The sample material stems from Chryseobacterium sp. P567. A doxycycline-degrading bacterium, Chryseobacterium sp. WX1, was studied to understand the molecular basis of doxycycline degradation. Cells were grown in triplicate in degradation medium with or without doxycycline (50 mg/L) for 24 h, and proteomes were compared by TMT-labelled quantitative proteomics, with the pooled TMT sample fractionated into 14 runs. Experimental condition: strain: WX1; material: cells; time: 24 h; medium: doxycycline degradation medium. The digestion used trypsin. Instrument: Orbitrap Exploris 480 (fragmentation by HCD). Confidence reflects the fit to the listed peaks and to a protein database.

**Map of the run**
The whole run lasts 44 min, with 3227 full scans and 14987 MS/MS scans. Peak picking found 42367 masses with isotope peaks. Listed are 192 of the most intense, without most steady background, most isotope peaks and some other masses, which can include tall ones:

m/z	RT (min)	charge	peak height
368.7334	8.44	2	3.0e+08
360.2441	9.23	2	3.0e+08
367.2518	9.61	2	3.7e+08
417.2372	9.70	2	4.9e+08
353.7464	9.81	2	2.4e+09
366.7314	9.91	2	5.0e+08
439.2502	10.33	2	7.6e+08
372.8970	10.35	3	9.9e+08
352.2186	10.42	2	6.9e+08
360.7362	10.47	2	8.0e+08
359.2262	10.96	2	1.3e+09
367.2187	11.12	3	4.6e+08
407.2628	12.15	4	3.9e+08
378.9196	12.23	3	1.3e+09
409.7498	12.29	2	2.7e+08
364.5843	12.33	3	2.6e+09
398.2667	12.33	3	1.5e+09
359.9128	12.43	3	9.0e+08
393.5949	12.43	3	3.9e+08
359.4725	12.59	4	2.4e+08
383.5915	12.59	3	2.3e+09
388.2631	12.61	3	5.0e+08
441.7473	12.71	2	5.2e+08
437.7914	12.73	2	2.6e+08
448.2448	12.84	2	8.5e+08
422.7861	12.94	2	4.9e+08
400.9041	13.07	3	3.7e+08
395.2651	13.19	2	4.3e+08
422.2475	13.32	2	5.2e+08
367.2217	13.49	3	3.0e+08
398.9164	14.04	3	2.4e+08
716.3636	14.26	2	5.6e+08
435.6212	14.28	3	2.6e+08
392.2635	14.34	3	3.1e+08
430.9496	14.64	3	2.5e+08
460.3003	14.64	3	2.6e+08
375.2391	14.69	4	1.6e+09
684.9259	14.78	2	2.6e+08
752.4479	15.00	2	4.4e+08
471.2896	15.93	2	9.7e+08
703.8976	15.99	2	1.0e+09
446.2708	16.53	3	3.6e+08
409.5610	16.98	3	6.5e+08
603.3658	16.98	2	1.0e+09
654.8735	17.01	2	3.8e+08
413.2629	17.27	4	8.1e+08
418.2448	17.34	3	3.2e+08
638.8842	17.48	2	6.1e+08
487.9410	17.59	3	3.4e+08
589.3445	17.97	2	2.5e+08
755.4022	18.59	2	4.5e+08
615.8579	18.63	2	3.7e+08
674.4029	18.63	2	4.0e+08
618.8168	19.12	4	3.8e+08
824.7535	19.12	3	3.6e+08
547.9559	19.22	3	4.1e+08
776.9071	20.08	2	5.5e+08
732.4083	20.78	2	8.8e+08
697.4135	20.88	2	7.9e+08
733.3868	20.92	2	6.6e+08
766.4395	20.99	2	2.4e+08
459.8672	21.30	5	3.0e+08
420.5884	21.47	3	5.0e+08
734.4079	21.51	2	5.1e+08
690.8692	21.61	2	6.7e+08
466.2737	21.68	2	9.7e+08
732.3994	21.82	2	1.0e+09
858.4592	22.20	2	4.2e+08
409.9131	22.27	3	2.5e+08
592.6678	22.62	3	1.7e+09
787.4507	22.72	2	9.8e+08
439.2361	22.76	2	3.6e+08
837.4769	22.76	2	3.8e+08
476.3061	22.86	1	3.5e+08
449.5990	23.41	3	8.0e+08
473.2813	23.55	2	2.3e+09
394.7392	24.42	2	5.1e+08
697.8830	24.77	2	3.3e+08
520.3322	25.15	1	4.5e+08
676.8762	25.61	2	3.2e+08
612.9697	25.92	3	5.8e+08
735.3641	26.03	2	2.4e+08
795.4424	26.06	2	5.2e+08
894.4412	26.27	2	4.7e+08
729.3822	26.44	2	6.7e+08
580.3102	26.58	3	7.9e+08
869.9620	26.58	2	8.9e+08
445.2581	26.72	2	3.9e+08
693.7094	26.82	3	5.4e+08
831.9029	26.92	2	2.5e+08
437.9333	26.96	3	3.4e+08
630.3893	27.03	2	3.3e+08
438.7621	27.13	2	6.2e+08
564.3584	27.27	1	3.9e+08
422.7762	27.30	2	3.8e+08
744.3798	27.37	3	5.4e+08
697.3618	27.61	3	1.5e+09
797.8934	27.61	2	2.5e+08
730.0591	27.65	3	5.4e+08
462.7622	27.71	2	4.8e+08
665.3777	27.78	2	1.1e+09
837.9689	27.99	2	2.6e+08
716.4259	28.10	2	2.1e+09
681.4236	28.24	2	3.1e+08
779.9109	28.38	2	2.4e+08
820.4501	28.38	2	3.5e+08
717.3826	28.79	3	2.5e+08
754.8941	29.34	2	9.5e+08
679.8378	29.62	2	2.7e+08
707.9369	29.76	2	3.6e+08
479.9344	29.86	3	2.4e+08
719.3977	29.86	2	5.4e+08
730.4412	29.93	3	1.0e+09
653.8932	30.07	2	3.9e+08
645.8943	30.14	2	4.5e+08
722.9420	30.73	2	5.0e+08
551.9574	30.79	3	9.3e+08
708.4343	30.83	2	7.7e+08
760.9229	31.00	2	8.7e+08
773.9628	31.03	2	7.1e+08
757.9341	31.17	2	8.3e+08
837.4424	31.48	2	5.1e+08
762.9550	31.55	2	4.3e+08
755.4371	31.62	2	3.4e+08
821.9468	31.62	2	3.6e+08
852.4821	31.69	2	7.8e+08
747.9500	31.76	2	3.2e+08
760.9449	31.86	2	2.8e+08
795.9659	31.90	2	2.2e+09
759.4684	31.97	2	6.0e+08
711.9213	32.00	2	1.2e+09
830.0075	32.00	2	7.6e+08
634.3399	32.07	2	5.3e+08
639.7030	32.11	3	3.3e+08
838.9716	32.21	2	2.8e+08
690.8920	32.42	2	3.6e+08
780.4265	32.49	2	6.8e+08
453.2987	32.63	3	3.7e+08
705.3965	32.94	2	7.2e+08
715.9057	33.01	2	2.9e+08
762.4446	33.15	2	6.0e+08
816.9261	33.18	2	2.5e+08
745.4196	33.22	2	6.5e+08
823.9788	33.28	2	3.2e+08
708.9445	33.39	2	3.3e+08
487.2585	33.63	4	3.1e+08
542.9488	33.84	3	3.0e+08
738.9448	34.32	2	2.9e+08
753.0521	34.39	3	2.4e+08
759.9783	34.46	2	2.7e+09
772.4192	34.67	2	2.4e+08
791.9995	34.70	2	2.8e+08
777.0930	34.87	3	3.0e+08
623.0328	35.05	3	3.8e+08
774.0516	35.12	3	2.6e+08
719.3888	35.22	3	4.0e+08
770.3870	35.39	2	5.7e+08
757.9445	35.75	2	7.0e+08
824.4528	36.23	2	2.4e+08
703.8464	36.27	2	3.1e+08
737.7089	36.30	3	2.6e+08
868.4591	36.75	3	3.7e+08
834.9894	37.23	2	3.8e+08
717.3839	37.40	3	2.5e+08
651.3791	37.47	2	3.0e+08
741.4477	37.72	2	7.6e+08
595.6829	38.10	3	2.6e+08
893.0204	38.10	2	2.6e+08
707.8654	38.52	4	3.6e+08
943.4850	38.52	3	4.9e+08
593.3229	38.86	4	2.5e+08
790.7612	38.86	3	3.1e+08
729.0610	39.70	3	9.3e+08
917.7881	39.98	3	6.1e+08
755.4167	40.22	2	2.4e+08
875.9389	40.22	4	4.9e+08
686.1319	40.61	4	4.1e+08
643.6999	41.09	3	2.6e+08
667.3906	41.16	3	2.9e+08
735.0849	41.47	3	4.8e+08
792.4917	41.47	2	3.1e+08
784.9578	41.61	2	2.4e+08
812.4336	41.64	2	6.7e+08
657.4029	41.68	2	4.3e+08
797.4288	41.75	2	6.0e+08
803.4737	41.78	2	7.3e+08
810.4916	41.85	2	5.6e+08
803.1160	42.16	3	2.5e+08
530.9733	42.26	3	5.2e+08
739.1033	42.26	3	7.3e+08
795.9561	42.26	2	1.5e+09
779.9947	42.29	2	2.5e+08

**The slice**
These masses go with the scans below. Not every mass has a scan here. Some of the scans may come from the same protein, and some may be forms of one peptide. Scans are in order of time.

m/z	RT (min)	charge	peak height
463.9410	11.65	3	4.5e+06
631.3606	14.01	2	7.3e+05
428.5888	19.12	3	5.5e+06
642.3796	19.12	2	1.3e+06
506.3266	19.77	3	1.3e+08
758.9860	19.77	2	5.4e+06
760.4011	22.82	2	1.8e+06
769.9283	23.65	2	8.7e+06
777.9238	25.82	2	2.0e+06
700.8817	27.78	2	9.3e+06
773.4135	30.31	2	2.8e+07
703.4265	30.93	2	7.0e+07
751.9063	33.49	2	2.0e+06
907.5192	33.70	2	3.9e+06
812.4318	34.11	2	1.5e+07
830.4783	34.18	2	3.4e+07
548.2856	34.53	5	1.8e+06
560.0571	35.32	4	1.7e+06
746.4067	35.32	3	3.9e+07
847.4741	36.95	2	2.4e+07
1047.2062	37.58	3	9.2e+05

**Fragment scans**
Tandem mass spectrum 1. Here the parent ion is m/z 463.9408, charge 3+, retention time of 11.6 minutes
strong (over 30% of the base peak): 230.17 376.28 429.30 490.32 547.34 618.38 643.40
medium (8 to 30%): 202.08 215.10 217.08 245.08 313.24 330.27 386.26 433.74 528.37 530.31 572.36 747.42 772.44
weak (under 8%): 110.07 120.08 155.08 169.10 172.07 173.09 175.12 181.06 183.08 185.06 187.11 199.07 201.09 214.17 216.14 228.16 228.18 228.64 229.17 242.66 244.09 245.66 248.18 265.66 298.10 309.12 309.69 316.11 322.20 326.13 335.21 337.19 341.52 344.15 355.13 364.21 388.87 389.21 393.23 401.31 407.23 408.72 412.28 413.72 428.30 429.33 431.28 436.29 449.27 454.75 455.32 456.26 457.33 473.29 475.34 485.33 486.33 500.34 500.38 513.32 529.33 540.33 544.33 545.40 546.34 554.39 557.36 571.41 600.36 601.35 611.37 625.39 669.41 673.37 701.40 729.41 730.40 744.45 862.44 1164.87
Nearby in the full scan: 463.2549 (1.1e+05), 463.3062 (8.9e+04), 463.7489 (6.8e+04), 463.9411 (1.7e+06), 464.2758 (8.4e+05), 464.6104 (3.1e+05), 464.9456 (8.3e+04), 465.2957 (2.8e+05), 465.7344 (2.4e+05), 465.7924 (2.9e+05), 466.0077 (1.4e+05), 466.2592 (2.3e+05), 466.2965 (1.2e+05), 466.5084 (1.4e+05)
Proposed peptides:
1) AK(+229.16)VDEAGNK(+229.16) [99%]
From: YtxH domain-containing protein (EU348_19530, A0A411DSD3, Chryseobacterium indologenes)
Assigned peaks: 376.28 = y1, 490.32 = y2, 245.66 = y2(2+), 547.34 = y3, 618.38 = y4, 309.69 = y4(2+), 747.42 = y5, 862.44 = y6, 429.30 = b2, 528.37 = b3, 643.40 = b4, 322.20 = b4(2+), 772.44 = b5, 473.29 = y2-NH3, 529.33 = y3-H2O, 530.31 = y3-NH3, 265.66 = y3-NH3(2+), 601.35 = y4-NH3, 729.41 = y5-H2O, 730.40 = y5-NH3, 412.28 = b2-NH3, 625.39 = b4-H2O, 401.31 = a2, 500.38 = a3, 744.45 = a5, 172.07 = GN internal, 173.09 = EA-CO internal, 183.08 = EA-H2O internal, 187.11 = VD-CO internal, 201.09 = EA internal, 215.10 = VD internal, 217.08 = DE-CO internal, 245.08 = DE internal, 298.10 = DEA-H2O internal, 316.11 = DEA internal, 326.13 = VDE-H2O internal, 344.15 = VDE internal, 457.33 = K(+229.16)V internal, 572.36 = K(+229.16)VD internal, 701.40 = K(+229.16)VDE internal, 230.17 = intact tag

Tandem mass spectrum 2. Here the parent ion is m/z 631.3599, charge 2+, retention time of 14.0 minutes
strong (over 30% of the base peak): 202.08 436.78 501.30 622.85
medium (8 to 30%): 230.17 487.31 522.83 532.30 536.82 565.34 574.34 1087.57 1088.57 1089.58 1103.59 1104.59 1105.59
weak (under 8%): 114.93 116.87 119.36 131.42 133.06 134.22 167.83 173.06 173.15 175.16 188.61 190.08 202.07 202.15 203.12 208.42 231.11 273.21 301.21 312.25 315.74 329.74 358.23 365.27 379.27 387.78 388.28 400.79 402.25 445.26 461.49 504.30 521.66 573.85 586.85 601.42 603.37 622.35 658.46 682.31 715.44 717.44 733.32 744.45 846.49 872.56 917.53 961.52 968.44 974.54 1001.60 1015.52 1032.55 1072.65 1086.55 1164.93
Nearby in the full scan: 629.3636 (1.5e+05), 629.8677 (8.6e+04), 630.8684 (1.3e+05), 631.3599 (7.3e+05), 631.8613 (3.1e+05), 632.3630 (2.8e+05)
Proposed peptides:
1) (+229.16)-AK(+229.16)VDEAGN [95%]
From: YtxH domain-containing protein (EU348_19530, A0A411DSD3, Chryseobacterium indologenes)
Assigned peaks: 133.06 = y1, 190.08 = y2, 961.52 = y7, 301.21 = b1, 658.46 = b2, 872.56 = b4, 436.78 = b4(2+), 1001.60 = b5, 501.30 = b5(2+), 1072.65 = b6, 536.82 = b6(2+), 565.34 = b7(2+), 173.06 = y2-NH3, 273.21 = a1, 622.35 = precursor-H2O(2+), 622.85 = precursor-NH3(2+), 230.17 = intact tag

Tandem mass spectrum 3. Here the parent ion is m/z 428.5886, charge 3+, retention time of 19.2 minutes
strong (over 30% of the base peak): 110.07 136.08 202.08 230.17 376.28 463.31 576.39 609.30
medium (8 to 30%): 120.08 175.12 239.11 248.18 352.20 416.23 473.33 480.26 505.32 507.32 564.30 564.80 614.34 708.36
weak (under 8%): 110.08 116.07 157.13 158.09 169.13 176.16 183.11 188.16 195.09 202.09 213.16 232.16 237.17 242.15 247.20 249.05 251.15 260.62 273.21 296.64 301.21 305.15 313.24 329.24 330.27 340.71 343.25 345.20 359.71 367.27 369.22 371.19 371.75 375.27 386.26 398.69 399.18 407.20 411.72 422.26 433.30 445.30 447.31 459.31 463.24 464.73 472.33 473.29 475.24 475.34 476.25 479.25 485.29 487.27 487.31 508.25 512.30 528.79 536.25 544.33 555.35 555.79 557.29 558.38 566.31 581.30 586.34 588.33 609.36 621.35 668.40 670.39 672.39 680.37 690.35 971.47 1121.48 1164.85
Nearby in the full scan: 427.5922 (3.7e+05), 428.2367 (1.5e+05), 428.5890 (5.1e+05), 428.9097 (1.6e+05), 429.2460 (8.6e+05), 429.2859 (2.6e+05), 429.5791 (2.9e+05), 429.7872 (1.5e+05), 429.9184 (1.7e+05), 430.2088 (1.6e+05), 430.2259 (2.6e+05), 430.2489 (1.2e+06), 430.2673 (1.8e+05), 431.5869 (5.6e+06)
Proposed peptides:
1) THLQEVISK(+229.16) [99%]
From: RNA polymerase sigma-54 factor (rpoN, A0A411DJT4, Chryseobacterium indologenes)
Assigned peaks: 376.28 = y1, 463.31 = y2, 232.16 = y2(2+), 576.39 = y3, 239.11 = b2, 352.20 = b3, 480.26 = b4, 609.30 = b5, 305.15 = b5(2+), 708.36 = b6, 445.30 = y2-H2O, 558.38 = y3-H2O, 296.64 = b5-NH3(2+), 690.35 = b6-H2O, 581.30 = a5, 680.37 = a6, 213.16 = VI internal, 242.15 = LQ internal, 251.15 = HL internal, 371.19 = LQE internal, 508.25 = HLQE internal, 110.07 = immonium H, 230.17 = intact tag

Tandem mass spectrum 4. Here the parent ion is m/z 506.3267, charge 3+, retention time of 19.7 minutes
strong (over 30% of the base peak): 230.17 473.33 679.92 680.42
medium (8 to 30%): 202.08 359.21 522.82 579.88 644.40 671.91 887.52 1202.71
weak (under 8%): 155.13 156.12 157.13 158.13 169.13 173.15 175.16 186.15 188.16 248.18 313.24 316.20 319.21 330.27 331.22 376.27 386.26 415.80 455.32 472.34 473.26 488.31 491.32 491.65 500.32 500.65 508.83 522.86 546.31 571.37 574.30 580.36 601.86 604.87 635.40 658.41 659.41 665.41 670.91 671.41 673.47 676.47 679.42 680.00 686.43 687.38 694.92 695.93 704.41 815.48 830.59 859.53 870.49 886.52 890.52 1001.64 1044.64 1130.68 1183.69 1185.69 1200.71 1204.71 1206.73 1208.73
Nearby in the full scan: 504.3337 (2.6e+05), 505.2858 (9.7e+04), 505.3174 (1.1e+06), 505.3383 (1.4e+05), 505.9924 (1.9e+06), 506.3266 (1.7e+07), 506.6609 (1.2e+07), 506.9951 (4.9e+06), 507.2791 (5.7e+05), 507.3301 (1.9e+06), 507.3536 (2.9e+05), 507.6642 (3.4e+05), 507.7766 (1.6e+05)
Proposed peptides:
1) (+229.16)-ENTLK(+229.16)PK(+229.16) [99%]
From: LysR family transcriptional regulator (EG352_13535, A0A1Z3W5J5, Chryseobacterium indologenes)
Assigned peaks: 376.27 = y1, 473.33 = y2, 830.59 = y3, 415.80 = y3(2+), 472.34 = y4(2+), 522.86 = y5(2+), 579.88 = y6(2+), 359.21 = b1, 574.30 = b3, 687.38 = b4, 1044.64 = b5, 522.82 = b5(2+), 455.32 = y2-H2O, 571.37 = y6-NH3(2+), 331.22 = a1, 546.31 = a3, 500.32 = precursor-H2O(3+), 500.65 = precursor-NH3(3+), 230.17 = intact tag

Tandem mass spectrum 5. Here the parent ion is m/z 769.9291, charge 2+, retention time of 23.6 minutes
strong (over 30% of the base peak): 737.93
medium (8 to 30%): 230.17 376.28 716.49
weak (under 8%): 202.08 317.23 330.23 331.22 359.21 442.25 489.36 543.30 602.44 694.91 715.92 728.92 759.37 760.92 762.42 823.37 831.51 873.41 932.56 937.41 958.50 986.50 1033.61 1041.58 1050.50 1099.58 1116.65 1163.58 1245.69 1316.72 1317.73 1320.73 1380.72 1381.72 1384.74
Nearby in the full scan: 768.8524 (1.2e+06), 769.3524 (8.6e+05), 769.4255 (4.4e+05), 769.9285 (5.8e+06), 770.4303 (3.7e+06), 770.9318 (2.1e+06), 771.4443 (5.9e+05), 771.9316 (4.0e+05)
Proposed peptides:
1) (+229.16)-EM(+15.99)TTDNIIK(+229.16) [99%]
From: LysR family transcriptional regulator (EG352_13535, A0A1Z3W5J5, Chryseobacterium indologenes)
Assigned peaks: 376.28 = y1, 489.36 = y2, 602.44 = y3, 716.49 = y4, 831.51 = y5, 932.56 = y6, 1033.61 = y7, 359.21 = b1, 823.37 = b5, 937.41 = b6, 1050.50 = b7, 1163.58 = b8, 1116.65 = y8-CH4SO, 442.25 = b2-CH4SO, 543.30 = b3-CH4SO, 759.37 = b5-CH4SO, 873.41 = b6-CH4SO, 986.50 = b7-CH4SO, 1099.58 = b8-CH4SO, 331.22 = a1, 737.93 = precursor-CH4SO(2+), 760.92 = precursor-H2O(2+), 230.17 = intact tag

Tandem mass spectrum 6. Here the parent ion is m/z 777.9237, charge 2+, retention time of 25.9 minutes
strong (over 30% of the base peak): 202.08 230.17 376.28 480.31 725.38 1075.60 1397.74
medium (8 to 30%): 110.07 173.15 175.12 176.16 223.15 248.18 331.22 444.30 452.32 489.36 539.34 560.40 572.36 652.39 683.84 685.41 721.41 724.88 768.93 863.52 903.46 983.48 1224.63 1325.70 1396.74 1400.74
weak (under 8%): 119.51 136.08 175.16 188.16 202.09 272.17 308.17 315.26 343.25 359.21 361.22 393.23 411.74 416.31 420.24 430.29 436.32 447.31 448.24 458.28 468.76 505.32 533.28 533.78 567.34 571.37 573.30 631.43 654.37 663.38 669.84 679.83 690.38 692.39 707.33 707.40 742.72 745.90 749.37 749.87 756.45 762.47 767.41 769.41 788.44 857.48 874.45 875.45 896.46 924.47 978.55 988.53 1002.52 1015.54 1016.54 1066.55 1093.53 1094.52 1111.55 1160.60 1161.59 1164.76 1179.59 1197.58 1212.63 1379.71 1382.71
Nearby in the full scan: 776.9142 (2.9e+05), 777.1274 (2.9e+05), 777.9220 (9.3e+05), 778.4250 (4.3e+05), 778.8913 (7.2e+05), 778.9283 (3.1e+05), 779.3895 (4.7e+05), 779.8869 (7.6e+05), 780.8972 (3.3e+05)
Proposed peptides:
1) (+229.16)-TIQSEDFEK(+229.16) [99%]
From: XRE family transcriptional regulator (EU348_05695, A0A411DK35, Chryseobacterium indologenes)
Assigned peaks: 376.28 = y1, 505.32 = y2, 652.39 = y3, 767.41 = y4, 896.46 = y5, 983.48 = y6, 1111.55 = y7, 1224.63 = y8, 331.22 = b1, 444.30 = b2, 572.36 = b3, 788.44 = b5, 903.46 = b6, 1179.59 = b8, 1093.53 = y7-H2O, 1094.52 = y7-NH3, 416.31 = a2, 768.93 = precursor-H2O(2+), 769.41 = precursor-NH3(2+), 230.17 = intact tag

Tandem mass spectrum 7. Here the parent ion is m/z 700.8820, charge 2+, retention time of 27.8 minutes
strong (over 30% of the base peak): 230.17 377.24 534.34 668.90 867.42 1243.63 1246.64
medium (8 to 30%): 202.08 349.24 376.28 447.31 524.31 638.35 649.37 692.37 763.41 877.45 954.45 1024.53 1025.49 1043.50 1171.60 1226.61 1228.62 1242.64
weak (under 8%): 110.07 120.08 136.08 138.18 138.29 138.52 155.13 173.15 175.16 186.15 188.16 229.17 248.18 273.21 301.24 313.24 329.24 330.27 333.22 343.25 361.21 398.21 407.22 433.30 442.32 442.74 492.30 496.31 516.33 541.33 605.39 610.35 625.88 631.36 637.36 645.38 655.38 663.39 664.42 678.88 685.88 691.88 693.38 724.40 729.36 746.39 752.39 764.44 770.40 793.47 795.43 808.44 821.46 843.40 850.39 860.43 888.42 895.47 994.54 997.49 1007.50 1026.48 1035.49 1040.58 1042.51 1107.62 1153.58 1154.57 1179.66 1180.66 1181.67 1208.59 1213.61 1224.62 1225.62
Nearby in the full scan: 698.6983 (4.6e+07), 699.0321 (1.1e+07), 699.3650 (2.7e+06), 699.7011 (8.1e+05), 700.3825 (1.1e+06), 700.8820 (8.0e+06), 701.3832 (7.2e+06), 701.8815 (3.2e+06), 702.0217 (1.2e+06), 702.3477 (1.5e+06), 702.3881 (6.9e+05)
Proposed peptides:
1) (+229.16)-FFNNDSAK(+229.16) [99%]
From: TonB-dependent receptor plug domain-containing protein (EU348_09900, A0A411DM89, Chryseobacterium indologenes)
Assigned peaks: 376.28 = y1, 447.31 = y2, 534.34 = y3, 649.37 = y4, 763.41 = y5, 877.45 = y6, 1024.53 = y7, 377.24 = b1, 524.31 = b2, 638.35 = b3, 752.39 = b4, 867.42 = b5, 954.45 = b6, 1025.49 = b7, 516.33 = y3-H2O, 631.36 = y4-H2O, 746.39 = y5-NH3, 860.43 = y6-NH3, 850.39 = b5-NH3, 349.24 = a1, 496.31 = a2, 610.35 = a3, 724.40 = a4, 997.49 = a7, 691.88 = precursor-H2O(2+), 692.37 = precursor-NH3(2+), 120.08 = immonium F, 230.17 = intact tag

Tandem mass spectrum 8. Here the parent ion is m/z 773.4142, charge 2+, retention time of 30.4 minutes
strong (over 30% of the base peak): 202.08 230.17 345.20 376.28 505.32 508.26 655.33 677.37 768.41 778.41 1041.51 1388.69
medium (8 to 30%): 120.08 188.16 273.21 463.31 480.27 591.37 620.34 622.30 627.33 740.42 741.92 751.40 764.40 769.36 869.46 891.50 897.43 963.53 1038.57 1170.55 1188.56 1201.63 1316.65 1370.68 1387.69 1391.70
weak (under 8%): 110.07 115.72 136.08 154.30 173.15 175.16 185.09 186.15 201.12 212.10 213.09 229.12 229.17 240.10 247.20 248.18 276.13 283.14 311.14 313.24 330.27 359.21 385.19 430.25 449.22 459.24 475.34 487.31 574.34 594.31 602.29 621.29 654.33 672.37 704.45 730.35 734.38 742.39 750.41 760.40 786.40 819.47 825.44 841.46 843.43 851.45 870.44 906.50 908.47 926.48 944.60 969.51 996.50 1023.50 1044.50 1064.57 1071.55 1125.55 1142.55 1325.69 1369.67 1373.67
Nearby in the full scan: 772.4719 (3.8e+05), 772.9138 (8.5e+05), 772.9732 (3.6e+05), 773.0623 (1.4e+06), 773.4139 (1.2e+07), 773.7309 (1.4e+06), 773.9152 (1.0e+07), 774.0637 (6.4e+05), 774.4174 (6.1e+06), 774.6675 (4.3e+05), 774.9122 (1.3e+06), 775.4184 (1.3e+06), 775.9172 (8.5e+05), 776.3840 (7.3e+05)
Proposed peptides:
1) (+229.16)-DYFITGDEK(+229.16) [60%]
2) (+229.16)-DYFLTGDEK(+229.16) [40%]
The sequence fits with Ile and with Leu.
From: RNA polymerase sigma-54 factor (rpoN, A0A411DJT4, Chryseobacterium indologenes)
Assigned peaks, taking the likeliest candidate: 376.28 = y1, 505.32 = y2, 620.34 = y3, 677.37 = y4, 778.41 = y5, 891.50 = y6, 1038.57 = y7, 1201.63 = y8, 345.20 = b1, 508.26 = b2, 655.33 = b3, 768.41 = b4, 869.46 = b5, 926.48 = b6, 1041.51 = b7, 1170.55 = b8, 487.31 = y2-H2O, 760.40 = y5-H2O, 750.41 = b4-H2O, 851.45 = b5-H2O, 908.47 = b6-H2O, 1023.50 = b7-H2O, 480.27 = a2, 627.33 = a3, 740.42 = a4, 841.46 = a5, 1142.55 = a8, 764.40 = precursor-H2O(2+), 283.14 = YF-CO internal, 311.14 = YF internal, 120.08 = immonium F, 136.08 = immonium Y, 230.17 = intact tag
Likely also present: (+229.16)-EAGDQILDVK(+229.16) [z=2] - 430.25 = b2, 475.34 = y2, 730.35 = b5, 843.43 = b6, 944.60 = y6, 1071.55 = b8

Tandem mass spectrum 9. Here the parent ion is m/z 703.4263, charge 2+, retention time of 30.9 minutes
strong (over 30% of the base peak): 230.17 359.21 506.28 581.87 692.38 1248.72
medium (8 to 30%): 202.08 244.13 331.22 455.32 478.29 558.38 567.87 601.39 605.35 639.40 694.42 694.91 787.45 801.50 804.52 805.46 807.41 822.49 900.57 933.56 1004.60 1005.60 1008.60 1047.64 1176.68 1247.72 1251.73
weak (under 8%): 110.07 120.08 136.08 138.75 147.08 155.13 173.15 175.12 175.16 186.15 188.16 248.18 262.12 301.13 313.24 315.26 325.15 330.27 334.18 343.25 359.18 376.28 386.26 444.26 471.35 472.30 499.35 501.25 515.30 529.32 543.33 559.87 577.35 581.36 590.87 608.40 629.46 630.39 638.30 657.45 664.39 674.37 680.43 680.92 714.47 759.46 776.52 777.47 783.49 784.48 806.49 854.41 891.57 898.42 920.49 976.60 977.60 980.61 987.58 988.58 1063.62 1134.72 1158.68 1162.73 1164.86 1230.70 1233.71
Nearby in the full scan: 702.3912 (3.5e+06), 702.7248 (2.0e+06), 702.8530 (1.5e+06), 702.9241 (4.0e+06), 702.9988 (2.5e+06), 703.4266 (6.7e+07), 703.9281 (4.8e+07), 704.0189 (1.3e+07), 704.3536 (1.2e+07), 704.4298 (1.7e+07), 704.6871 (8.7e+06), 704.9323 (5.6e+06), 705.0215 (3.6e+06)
Proposed peptides:
1) (+229.16)-EFVSIK(+229.16)PQ [99%]
From: LysR family transcriptional regulator (EG352_13535, A0A1Z3W5J5, Chryseobacterium indologenes)
Assigned peaks: 147.08 = y1, 244.13 = y2, 601.39 = y3, 714.47 = y4, 801.50 = y5, 900.57 = y6, 1047.64 = y7, 359.21 = b1, 506.28 = b2, 605.35 = b3, 692.38 = b4, 805.46 = b5, 1162.73 = b6, 581.87 = b6(2+), 630.39 = b7(2+), 783.49 = y5-H2O, 784.48 = y5-NH3, 674.37 = b4-H2O, 787.45 = b5-H2O, 331.22 = a1, 478.29 = a2, 577.35 = a3, 664.39 = a4, 777.47 = a5, 1134.72 = a6, 694.42 = precursor-H2O(2+), 694.91 = precursor-NH3(2+), 334.18 = FVS internal, 455.32 = K(+229.16)P internal, 471.35 = IK(+229.16) internal, 558.38 = SIK(+229.16) internal, 657.45 = VSIK(+229.16) internal, 120.08 = immonium F, 230.17 = intact tag

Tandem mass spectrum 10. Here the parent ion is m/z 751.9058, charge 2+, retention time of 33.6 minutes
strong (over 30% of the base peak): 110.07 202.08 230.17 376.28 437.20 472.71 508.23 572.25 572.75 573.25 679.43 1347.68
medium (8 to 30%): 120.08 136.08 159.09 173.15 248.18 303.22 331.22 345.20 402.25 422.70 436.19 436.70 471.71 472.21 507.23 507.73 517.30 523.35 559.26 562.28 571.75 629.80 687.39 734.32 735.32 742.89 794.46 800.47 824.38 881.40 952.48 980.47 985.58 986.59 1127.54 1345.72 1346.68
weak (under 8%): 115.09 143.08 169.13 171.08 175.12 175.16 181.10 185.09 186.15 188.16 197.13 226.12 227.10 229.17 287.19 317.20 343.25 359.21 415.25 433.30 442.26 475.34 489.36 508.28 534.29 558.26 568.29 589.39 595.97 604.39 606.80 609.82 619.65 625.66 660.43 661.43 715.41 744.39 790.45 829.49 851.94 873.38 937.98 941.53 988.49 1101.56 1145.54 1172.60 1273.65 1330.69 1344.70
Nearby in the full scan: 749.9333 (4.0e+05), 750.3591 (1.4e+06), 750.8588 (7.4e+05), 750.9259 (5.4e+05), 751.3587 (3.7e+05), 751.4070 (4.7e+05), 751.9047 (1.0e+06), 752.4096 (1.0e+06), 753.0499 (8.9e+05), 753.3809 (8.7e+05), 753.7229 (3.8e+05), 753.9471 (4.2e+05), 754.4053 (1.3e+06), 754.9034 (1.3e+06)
Proposed peptides:
1) (+229.16)-TAC(+57.02)FDGVFK(+229.16) [99%]
From: Ferritin (EG352_05005, A0A1Z3W1B4, Chryseobacterium indologenes)
Assigned peaks: 376.28 = y1, 523.35 = y2, 679.43 = y4, 794.46 = y5, 941.53 = y6, 1101.56 = y7, 1172.60 = y8, 331.22 = b1, 402.25 = b2, 562.28 = b3, 824.38 = b5, 881.40 = b6, 980.47 = b7, 1127.54 = b8, 303.22 = a1, 534.29 = a3, 952.48 = a7, 120.08 = immonium F, 230.17 = intact tag

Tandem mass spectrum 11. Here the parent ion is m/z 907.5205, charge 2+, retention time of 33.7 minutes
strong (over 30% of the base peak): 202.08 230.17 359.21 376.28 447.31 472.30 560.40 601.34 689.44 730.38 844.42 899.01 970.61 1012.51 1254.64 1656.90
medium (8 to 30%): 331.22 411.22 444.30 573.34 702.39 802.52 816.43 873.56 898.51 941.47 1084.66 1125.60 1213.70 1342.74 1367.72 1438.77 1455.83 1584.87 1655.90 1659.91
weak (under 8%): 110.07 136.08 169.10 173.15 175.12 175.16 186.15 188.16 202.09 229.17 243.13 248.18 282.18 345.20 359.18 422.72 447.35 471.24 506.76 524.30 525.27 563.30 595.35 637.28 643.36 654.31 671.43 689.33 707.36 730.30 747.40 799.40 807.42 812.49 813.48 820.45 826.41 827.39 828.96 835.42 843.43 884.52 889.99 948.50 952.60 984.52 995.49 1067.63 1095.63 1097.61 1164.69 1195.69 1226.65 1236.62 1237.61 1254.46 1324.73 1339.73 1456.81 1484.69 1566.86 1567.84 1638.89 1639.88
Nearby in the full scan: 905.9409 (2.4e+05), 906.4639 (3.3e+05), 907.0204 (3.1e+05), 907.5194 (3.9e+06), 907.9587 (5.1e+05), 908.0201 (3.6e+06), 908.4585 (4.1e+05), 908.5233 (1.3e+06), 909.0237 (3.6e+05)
Proposed peptides:
1) (+229.16)-ELEENPALEIAK(+229.16) [99%]
From: RNA polymerase sigma-54 factor (rpoN, A0A411DJT4, Chryseobacterium indologenes)
Assigned peaks: 376.28 = y1, 447.31 = y2, 560.40 = y3, 689.44 = y4, 802.52 = y5, 873.56 = y6, 970.61 = y7, 1084.66 = y8, 1213.70 = y9, 1342.74 = y10, 1455.83 = y11, 359.21 = b1, 472.30 = b2, 601.34 = b3, 730.38 = b4, 844.42 = b5, 941.47 = b6, 1012.51 = b7, 1125.60 = b8, 1254.64 = b9, 1367.72 = b10, 1438.77 = b11, 671.43 = y4-H2O, 952.60 = y7-H2O, 1067.63 = y8-NH3, 1195.69 = y9-H2O, 1324.73 = y10-H2O, 826.41 = b5-H2O, 827.39 = b5-NH3, 995.49 = b7-NH3, 1236.62 = b9-H2O, 1237.61 = b9-NH3, 331.22 = a1, 444.30 = a2, 573.34 = a3, 702.39 = a4, 816.43 = a5, 984.52 = a7, 1226.65 = a9, 1339.73 = a10, 898.51 = precursor-H2O(2+), 899.01 = precursor-NH3(2+), 169.10 = PA internal, 243.13 = LE internal, 282.18 = PAL internal, 411.22 = PALE internal, 524.30 = PALEI internal, 595.35 = PALEIA internal, 230.17 = intact tag

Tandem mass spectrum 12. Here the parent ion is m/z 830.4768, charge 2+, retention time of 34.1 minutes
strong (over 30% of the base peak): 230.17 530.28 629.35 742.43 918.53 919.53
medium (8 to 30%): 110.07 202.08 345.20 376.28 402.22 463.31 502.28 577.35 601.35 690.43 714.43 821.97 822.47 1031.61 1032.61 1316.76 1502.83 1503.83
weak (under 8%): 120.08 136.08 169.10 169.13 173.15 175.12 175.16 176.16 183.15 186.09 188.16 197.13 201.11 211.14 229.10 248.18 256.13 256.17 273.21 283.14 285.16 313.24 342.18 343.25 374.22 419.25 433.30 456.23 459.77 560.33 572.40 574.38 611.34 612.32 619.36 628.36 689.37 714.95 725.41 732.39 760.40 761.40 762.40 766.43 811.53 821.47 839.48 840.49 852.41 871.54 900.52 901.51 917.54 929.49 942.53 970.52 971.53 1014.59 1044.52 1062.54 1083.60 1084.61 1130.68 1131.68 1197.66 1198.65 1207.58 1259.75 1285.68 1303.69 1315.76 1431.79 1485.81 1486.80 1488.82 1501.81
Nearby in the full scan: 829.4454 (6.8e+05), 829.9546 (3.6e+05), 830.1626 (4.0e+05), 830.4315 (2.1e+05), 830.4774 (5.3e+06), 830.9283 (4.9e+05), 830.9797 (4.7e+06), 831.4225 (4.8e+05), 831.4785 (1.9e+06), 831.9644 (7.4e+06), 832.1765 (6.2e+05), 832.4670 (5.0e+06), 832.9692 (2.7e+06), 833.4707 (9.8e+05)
Proposed peptides:
1) (+229.16)-DGQVIPMLNSK(+229.16) [99%]
From: RNA polymerase sigma-54 factor (rpoN, A0A411DJT4, Chryseobacterium indologenes)
Assigned peaks: 376.28 = y1, 463.31 = y2, 577.35 = y3, 690.43 = y4, 821.47 = y5, 918.53 = y6, 459.77 = y6(2+), 1031.61 = y7, 1130.68 = y8, 1315.76 = y10, 345.20 = b1, 402.22 = b2, 530.28 = b3, 629.35 = b4, 742.43 = b5, 839.48 = b6, 970.52 = b7, 1083.60 = b8, 560.33 = y3-NH3, 900.52 = y6-H2O, 901.51 = y6-NH3, 611.34 = b4-H2O, 612.32 = b4-NH3, 725.41 = b5-NH3, 374.22 = a2, 502.28 = a3, 601.35 = a4, 714.43 = a5, 942.53 = a7, 821.97 = precursor-NH3(2+), 183.15 = IP-CO internal, 186.09 = GQ internal, 201.11 = PM-CO internal, 211.14 = IP internal, 229.10 = PM internal, 285.16 = GQV internal, 342.18 = IPM internal, 456.23 = PMLN internal, 230.17 = intact tag, 822.47 = precursor-NH3(2+) M+1, 840.49 = b6 M+1, 919.53 = y6 M+1, 971.53 = b7 M+1

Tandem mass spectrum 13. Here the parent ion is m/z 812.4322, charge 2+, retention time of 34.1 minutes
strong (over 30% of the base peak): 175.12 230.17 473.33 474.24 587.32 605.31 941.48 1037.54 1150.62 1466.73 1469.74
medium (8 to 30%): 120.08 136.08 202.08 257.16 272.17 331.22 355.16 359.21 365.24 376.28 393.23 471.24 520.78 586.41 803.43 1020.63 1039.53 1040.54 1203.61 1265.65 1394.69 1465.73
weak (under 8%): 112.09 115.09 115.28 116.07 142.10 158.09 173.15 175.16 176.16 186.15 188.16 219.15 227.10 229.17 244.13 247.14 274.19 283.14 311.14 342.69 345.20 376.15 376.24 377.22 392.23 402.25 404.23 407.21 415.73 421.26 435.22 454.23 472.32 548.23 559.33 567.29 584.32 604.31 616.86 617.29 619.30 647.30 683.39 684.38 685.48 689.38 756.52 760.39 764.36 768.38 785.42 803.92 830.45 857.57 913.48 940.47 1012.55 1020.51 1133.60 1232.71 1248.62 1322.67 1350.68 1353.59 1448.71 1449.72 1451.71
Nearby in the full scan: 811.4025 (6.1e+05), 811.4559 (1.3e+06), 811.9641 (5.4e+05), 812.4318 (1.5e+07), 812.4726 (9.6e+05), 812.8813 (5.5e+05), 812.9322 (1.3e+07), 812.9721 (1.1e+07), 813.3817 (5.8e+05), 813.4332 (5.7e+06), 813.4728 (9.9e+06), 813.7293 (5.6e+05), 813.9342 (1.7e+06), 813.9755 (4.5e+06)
Proposed peptides:
1) (+229.16)-EDLPEQVYFVR [99%]
From: TonB-dependent receptor plug domain-containing protein (EU348_09900, A0A411DM89, Chryseobacterium indologenes)
Assigned peaks: 175.12 = y1, 274.19 = y2, 421.26 = y3, 584.32 = y4, 683.39 = y5, 1037.54 = y8, 1150.62 = y9, 1265.65 = y10, 359.21 = b1, 474.24 = b2, 587.32 = b3, 684.38 = b4, 941.48 = b6, 1040.54 = b7, 1203.61 = b8, 1350.68 = b9, 158.09 = y1-NH3, 257.16 = y2-NH3, 404.23 = y3-NH3, 567.29 = y4-NH3, 1020.51 = y8-NH3, 1133.60 = y9-NH3, 1248.62 = y10-NH3, 331.22 = a1, 559.33 = a3, 913.48 = a6, 1012.55 = a7, 803.43 = precursor-H2O(2+), 803.92 = precursor-NH3(2+), 219.15 = FV-CO internal, 227.10 = PE internal, 247.14 = FV internal, 283.14 = YF-CO internal, 311.14 = YF internal, 355.16 = PEQ internal, 454.23 = PEQV internal, 617.29 = PEQVY internal, 764.36 = PEQVYF internal, 112.09 = immonium R-NH3, 120.08 = immonium F, 136.08 = immonium Y, 230.17 = intact tag

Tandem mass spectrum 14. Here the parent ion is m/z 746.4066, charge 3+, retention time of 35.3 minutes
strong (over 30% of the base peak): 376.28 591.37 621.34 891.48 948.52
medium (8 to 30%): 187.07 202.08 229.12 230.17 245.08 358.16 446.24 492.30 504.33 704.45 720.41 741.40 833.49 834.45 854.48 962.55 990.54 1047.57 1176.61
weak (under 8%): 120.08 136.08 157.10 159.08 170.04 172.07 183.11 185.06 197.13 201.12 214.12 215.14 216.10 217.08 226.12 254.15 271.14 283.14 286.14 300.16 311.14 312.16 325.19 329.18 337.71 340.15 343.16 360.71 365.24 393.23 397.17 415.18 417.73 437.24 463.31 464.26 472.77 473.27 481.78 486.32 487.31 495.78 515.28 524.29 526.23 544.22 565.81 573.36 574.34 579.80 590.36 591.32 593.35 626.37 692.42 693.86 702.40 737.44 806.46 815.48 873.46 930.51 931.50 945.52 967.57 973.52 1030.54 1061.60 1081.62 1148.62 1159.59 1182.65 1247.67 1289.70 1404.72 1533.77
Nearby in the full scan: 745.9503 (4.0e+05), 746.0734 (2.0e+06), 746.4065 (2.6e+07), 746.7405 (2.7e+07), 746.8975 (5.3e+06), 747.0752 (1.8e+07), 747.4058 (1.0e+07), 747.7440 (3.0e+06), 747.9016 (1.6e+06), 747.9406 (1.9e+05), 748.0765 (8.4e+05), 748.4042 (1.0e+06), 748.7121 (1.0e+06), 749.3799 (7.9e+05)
Proposed peptides:
1) (+229.16)-YVEVNGVGEIDEISQK(+229.16) [99%]
From: Adenylate kinase (adk, A0A411DQV6, Chryseobacterium indologenes)
Assigned peaks: 376.28 = y1, 504.33 = y2, 591.37 = y3, 704.45 = y4, 833.49 = y5, 948.52 = y6, 1061.60 = y7, 1247.67 = y9, 873.46 = y14(2+), 393.23 = b1, 492.30 = b2, 621.34 = b3, 720.41 = b4, 834.45 = b5, 891.48 = b6, 990.54 = b7, 1047.57 = b8, 1176.61 = b9, 1289.70 = b10, 1404.72 = b11, 1533.77 = b12, 486.32 = y2-H2O, 487.31 = y2-NH3, 573.36 = y3-H2O, 574.34 = y3-NH3, 815.48 = y5-H2O, 930.51 = y6-H2O, 931.50 = y6-NH3, 702.40 = b4-H2O, 973.52 = b7-NH3, 1030.54 = b8-NH3, 1159.59 = b9-NH3, 365.24 = a1, 593.35 = a3, 692.42 = a4, 806.46 = a5, 962.55 = a7, 1148.62 = a9, 157.10 = GV internal, 159.08 = GE-CO internal, 172.07 = NG internal, 183.11 = IS-H2O internal, 187.07 = GE internal, 201.12 = IS internal, 214.12 = VN internal, 216.10 = SQ internal, 217.08 = DE-CO internal, 229.12 = VE internal, 245.08 = DE internal, 271.14 = VNG internal, 286.14 = VGE internal, 300.16 = GEI internal, 329.18 = ISQ internal, 340.15 = EID-H2O internal, 343.16 = EVN internal, 358.16 = EID internal, 415.18 = GEID internal, 136.08 = immonium Y, 230.17 = intact tag

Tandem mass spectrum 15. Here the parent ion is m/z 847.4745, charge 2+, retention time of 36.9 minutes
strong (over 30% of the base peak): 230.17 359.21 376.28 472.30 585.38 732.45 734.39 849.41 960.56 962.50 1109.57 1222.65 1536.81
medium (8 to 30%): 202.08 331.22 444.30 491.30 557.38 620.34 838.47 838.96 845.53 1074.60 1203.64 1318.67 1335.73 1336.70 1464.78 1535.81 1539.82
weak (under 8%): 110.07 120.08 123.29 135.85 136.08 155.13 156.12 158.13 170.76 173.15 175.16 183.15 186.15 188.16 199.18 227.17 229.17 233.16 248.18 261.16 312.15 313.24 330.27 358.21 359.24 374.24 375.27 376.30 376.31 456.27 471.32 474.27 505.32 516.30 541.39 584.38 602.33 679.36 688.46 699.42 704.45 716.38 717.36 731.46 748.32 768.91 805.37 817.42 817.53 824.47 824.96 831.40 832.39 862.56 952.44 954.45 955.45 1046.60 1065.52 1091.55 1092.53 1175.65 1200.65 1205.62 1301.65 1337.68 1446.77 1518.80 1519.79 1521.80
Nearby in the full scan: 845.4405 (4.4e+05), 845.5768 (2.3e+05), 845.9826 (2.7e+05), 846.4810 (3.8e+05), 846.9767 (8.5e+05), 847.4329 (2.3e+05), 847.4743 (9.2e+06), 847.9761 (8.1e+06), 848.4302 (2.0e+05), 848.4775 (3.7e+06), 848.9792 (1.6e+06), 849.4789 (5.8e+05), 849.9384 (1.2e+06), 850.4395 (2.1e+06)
Proposed peptides:
1) (+229.16)-EIIFLDNEDK(+229.16) [99%]
From: Uncharacterized protein (EG352_21730, A0AAD0YZF5, Chryseobacterium indologenes)
Assigned peaks: 376.28 = y1, 491.30 = y2, 620.34 = y3, 734.39 = y4, 849.41 = y5, 962.50 = y6, 1109.57 = y7, 1222.65 = y8, 1335.73 = y9, 359.21 = b1, 472.30 = b2, 585.38 = b3, 732.45 = b4, 845.53 = b5, 960.56 = b6, 1074.60 = b7, 1203.64 = b8, 1318.67 = b9, 474.27 = y2-NH3, 602.33 = y3-H2O, 716.38 = y4-H2O, 717.36 = y4-NH3, 831.40 = y5-H2O, 832.39 = y5-NH3, 1091.55 = y7-H2O, 1092.53 = y7-NH3, 1205.62 = y8-NH3, 1301.65 = b9-NH3, 331.22 = a1, 444.30 = a2, 557.38 = a3, 704.45 = a4, 817.53 = a5, 1175.65 = a8, 838.47 = precursor-H2O(2+), 838.96 = precursor-NH3(2+), 199.18 = II-CO internal, 227.17 = II internal, 233.16 = IF-CO internal, 261.16 = IF internal, 374.24 = IIF internal, 120.08 = immonium F, 230.17 = intact tag

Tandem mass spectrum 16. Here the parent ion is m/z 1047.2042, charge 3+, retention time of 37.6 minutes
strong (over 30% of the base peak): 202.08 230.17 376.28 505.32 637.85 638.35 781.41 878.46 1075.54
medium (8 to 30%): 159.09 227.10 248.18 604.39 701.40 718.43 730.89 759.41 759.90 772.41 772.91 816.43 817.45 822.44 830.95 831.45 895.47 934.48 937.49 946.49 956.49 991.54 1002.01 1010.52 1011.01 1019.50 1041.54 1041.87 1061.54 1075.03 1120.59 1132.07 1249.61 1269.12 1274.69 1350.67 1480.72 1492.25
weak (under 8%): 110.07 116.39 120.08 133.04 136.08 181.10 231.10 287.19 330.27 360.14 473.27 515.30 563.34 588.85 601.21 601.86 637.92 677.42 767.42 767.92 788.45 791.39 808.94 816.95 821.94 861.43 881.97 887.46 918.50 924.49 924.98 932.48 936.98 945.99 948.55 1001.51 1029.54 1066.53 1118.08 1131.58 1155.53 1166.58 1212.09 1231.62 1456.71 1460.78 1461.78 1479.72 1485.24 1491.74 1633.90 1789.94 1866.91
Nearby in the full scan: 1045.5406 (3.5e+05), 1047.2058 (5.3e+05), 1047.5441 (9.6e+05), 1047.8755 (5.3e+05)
Proposed peptides:
1) (+229.16)-GIYRPETIDWTVETEEIC(+57.02)NVEK(+229.16) [99%]
From: Phytanoyl-CoA dioxygenase (EU348_04800, A0A411DJG4, Chryseobacterium indologenes)
Assigned peaks: 376.28 = y1, 505.32 = y2, 604.39 = y3, 718.43 = y4, 878.46 = y5, 991.54 = y6, 1120.59 = y7, 1249.61 = y8, 1350.67 = y9, 1479.72 = y10, 287.19 = b1, 563.34 = b3, 473.27 = b6(2+), 1274.69 = b9, 637.85 = b9(2+), 1460.78 = b10, 730.89 = b10(2+), 781.41 = b11(2+), 830.95 = b12(2+), 1789.94 = b13, 895.47 = b13(2+), 945.99 = b14(2+), 1010.52 = b15(2+), 1075.03 = b16(2+), 1131.58 = b17(2+), 701.40 = y4-NH3, 861.43 = y5-NH3, 1231.62 = y8-H2O, 772.41 = b11-H2O(2+), 772.91 = b11-NH3(2+), 821.94 = b12-H2O(2+), 822.44 = b12-NH3(2+), 936.98 = b14-H2O(2+), 937.49 = b14-NH3(2+), 1001.51 = b15-H2O(2+), 1002.01 = b15-NH3(2+), 1066.53 = b16-NH3(2+), 1041.54 = precursor-NH3(3+), 227.10 = PE internal, 231.10 = ET internal, 360.14 = ETE internal, 133.04 = immonium C(cam), 136.08 = immonium Y, 159.09 = immonium W, 230.17 = intact tag, 638.35 = b9(2+) M+1, 831.45 = b12(2+) M+1, 1011.01 = b15(2+) M+1, 1041.87 = precursor-NH3(3+) M+1, 1075.54 = b16(2+) M+1, 1132.07 = b17(2+) M+1, 1461.78 = b10 M+1, 1480.72 = y10 M+1

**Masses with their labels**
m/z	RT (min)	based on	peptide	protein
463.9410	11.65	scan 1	AK(+229.16)VDEAGNK(+229.16)	YtxH domain-containing protein (A0A411DSD3)
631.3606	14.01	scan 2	(+229.16)-AK(+229.16)VDEAGN	YtxH domain-containing protein (A0A411DSD3)
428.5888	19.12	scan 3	THLQEVISK(+229.16)	rpoN
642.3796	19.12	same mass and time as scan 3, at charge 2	THLQEVISK(+229.16)	rpoN
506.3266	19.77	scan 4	(+229.16)-ENTLK(+229.16)PK(+229.16)	LysR family transcriptional regulator (A0A1Z3W5J5)
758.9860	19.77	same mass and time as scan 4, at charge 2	(+229.16)-ENTLK(+229.16)PK(+229.16)	LysR family transcriptional regulator (A0A1Z3W5J5)
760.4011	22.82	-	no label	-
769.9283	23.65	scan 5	(+229.16)-EM(+15.99)TTDNIIK(+229.16)	LysR family transcriptional regulator (A0A1Z3W5J5)
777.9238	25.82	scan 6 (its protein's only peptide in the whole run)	(+229.16)-TIQSEDFEK(+229.16)	XRE family transcriptional regulator (A0A411DK35) (rests on one peptide)
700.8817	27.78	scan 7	(+229.16)-FFNNDSAK(+229.16)	TonB-dependent receptor plug domain-containing protein (A0A411DM89)
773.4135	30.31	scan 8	(+229.16)-DYFITGDEK(+229.16) (I or L uncertain)	rpoN
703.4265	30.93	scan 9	(+229.16)-EFVSIK(+229.16)PQ	LysR family transcriptional regulator (A0A1Z3W5J5)
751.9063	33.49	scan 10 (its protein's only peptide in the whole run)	(+229.16)-TAC(+57.02)FDGVFK(+229.16)	Ferritin (A0A1Z3W1B4) (rests on one peptide)
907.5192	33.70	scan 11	(+229.16)-ELEENPALEIAK(+229.16)	rpoN
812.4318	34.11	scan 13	(+229.16)-EDLPEQVYFVR	TonB-dependent receptor plug domain-containing protein (A0A411DM89)
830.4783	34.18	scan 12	(+229.16)-DGQVIPMLNSK(+229.16)	rpoN
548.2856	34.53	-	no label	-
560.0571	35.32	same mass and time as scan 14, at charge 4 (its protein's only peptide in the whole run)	(+229.16)-YVEVNGVGEIDEISQK(+229.16)	adk (rests on one peptide)
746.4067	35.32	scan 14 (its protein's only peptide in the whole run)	(+229.16)-YVEVNGVGEIDEISQK(+229.16)	adk (rests on one peptide)
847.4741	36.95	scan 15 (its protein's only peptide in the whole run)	(+229.16)-EIIFLDNEDK(+229.16)	Uncharacterized protein (A0AAD0YZF5) (rests on one peptide)
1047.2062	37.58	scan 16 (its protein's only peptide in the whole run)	(+229.16)-GIYRPETIDWTVETEEIC(+57.02)NVEK(+229.16)	Phytanoyl-CoA dioxygenase (A0A411DJG4) (rests on one peptide)

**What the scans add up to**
- Scans 1 and 2: 2 peptides of YtxH domain-containing protein (EU348_19530, A0A411DSD3, Chryseobacterium indologenes). These scans cover residues 63-71 of its 136 residues.
- Scans 3, 8, 11 and 12: 4 peptides of RNA polymerase sigma-54 factor (rpoN, A0A411DJT4, Chryseobacterium indologenes). These scans cover residues 39-50, 285-295, 363-371 and 433-441 of its 487 residues.
- Scans 4, 5 and 9: 3 peptides of LysR family transcriptional regulator (EG352_13535, A0A1Z3W5J5, Chryseobacterium indologenes). These scans cover residues 126-134, 213-219 and 309-316 of its 316 residues.
- Scans 7 and 13: 2 peptides of TonB-dependent receptor plug domain-containing protein (EU348_09900, A0A411DM89, Chryseobacterium indologenes). These scans cover residues 104-114 and 768-775 of its 798 residues.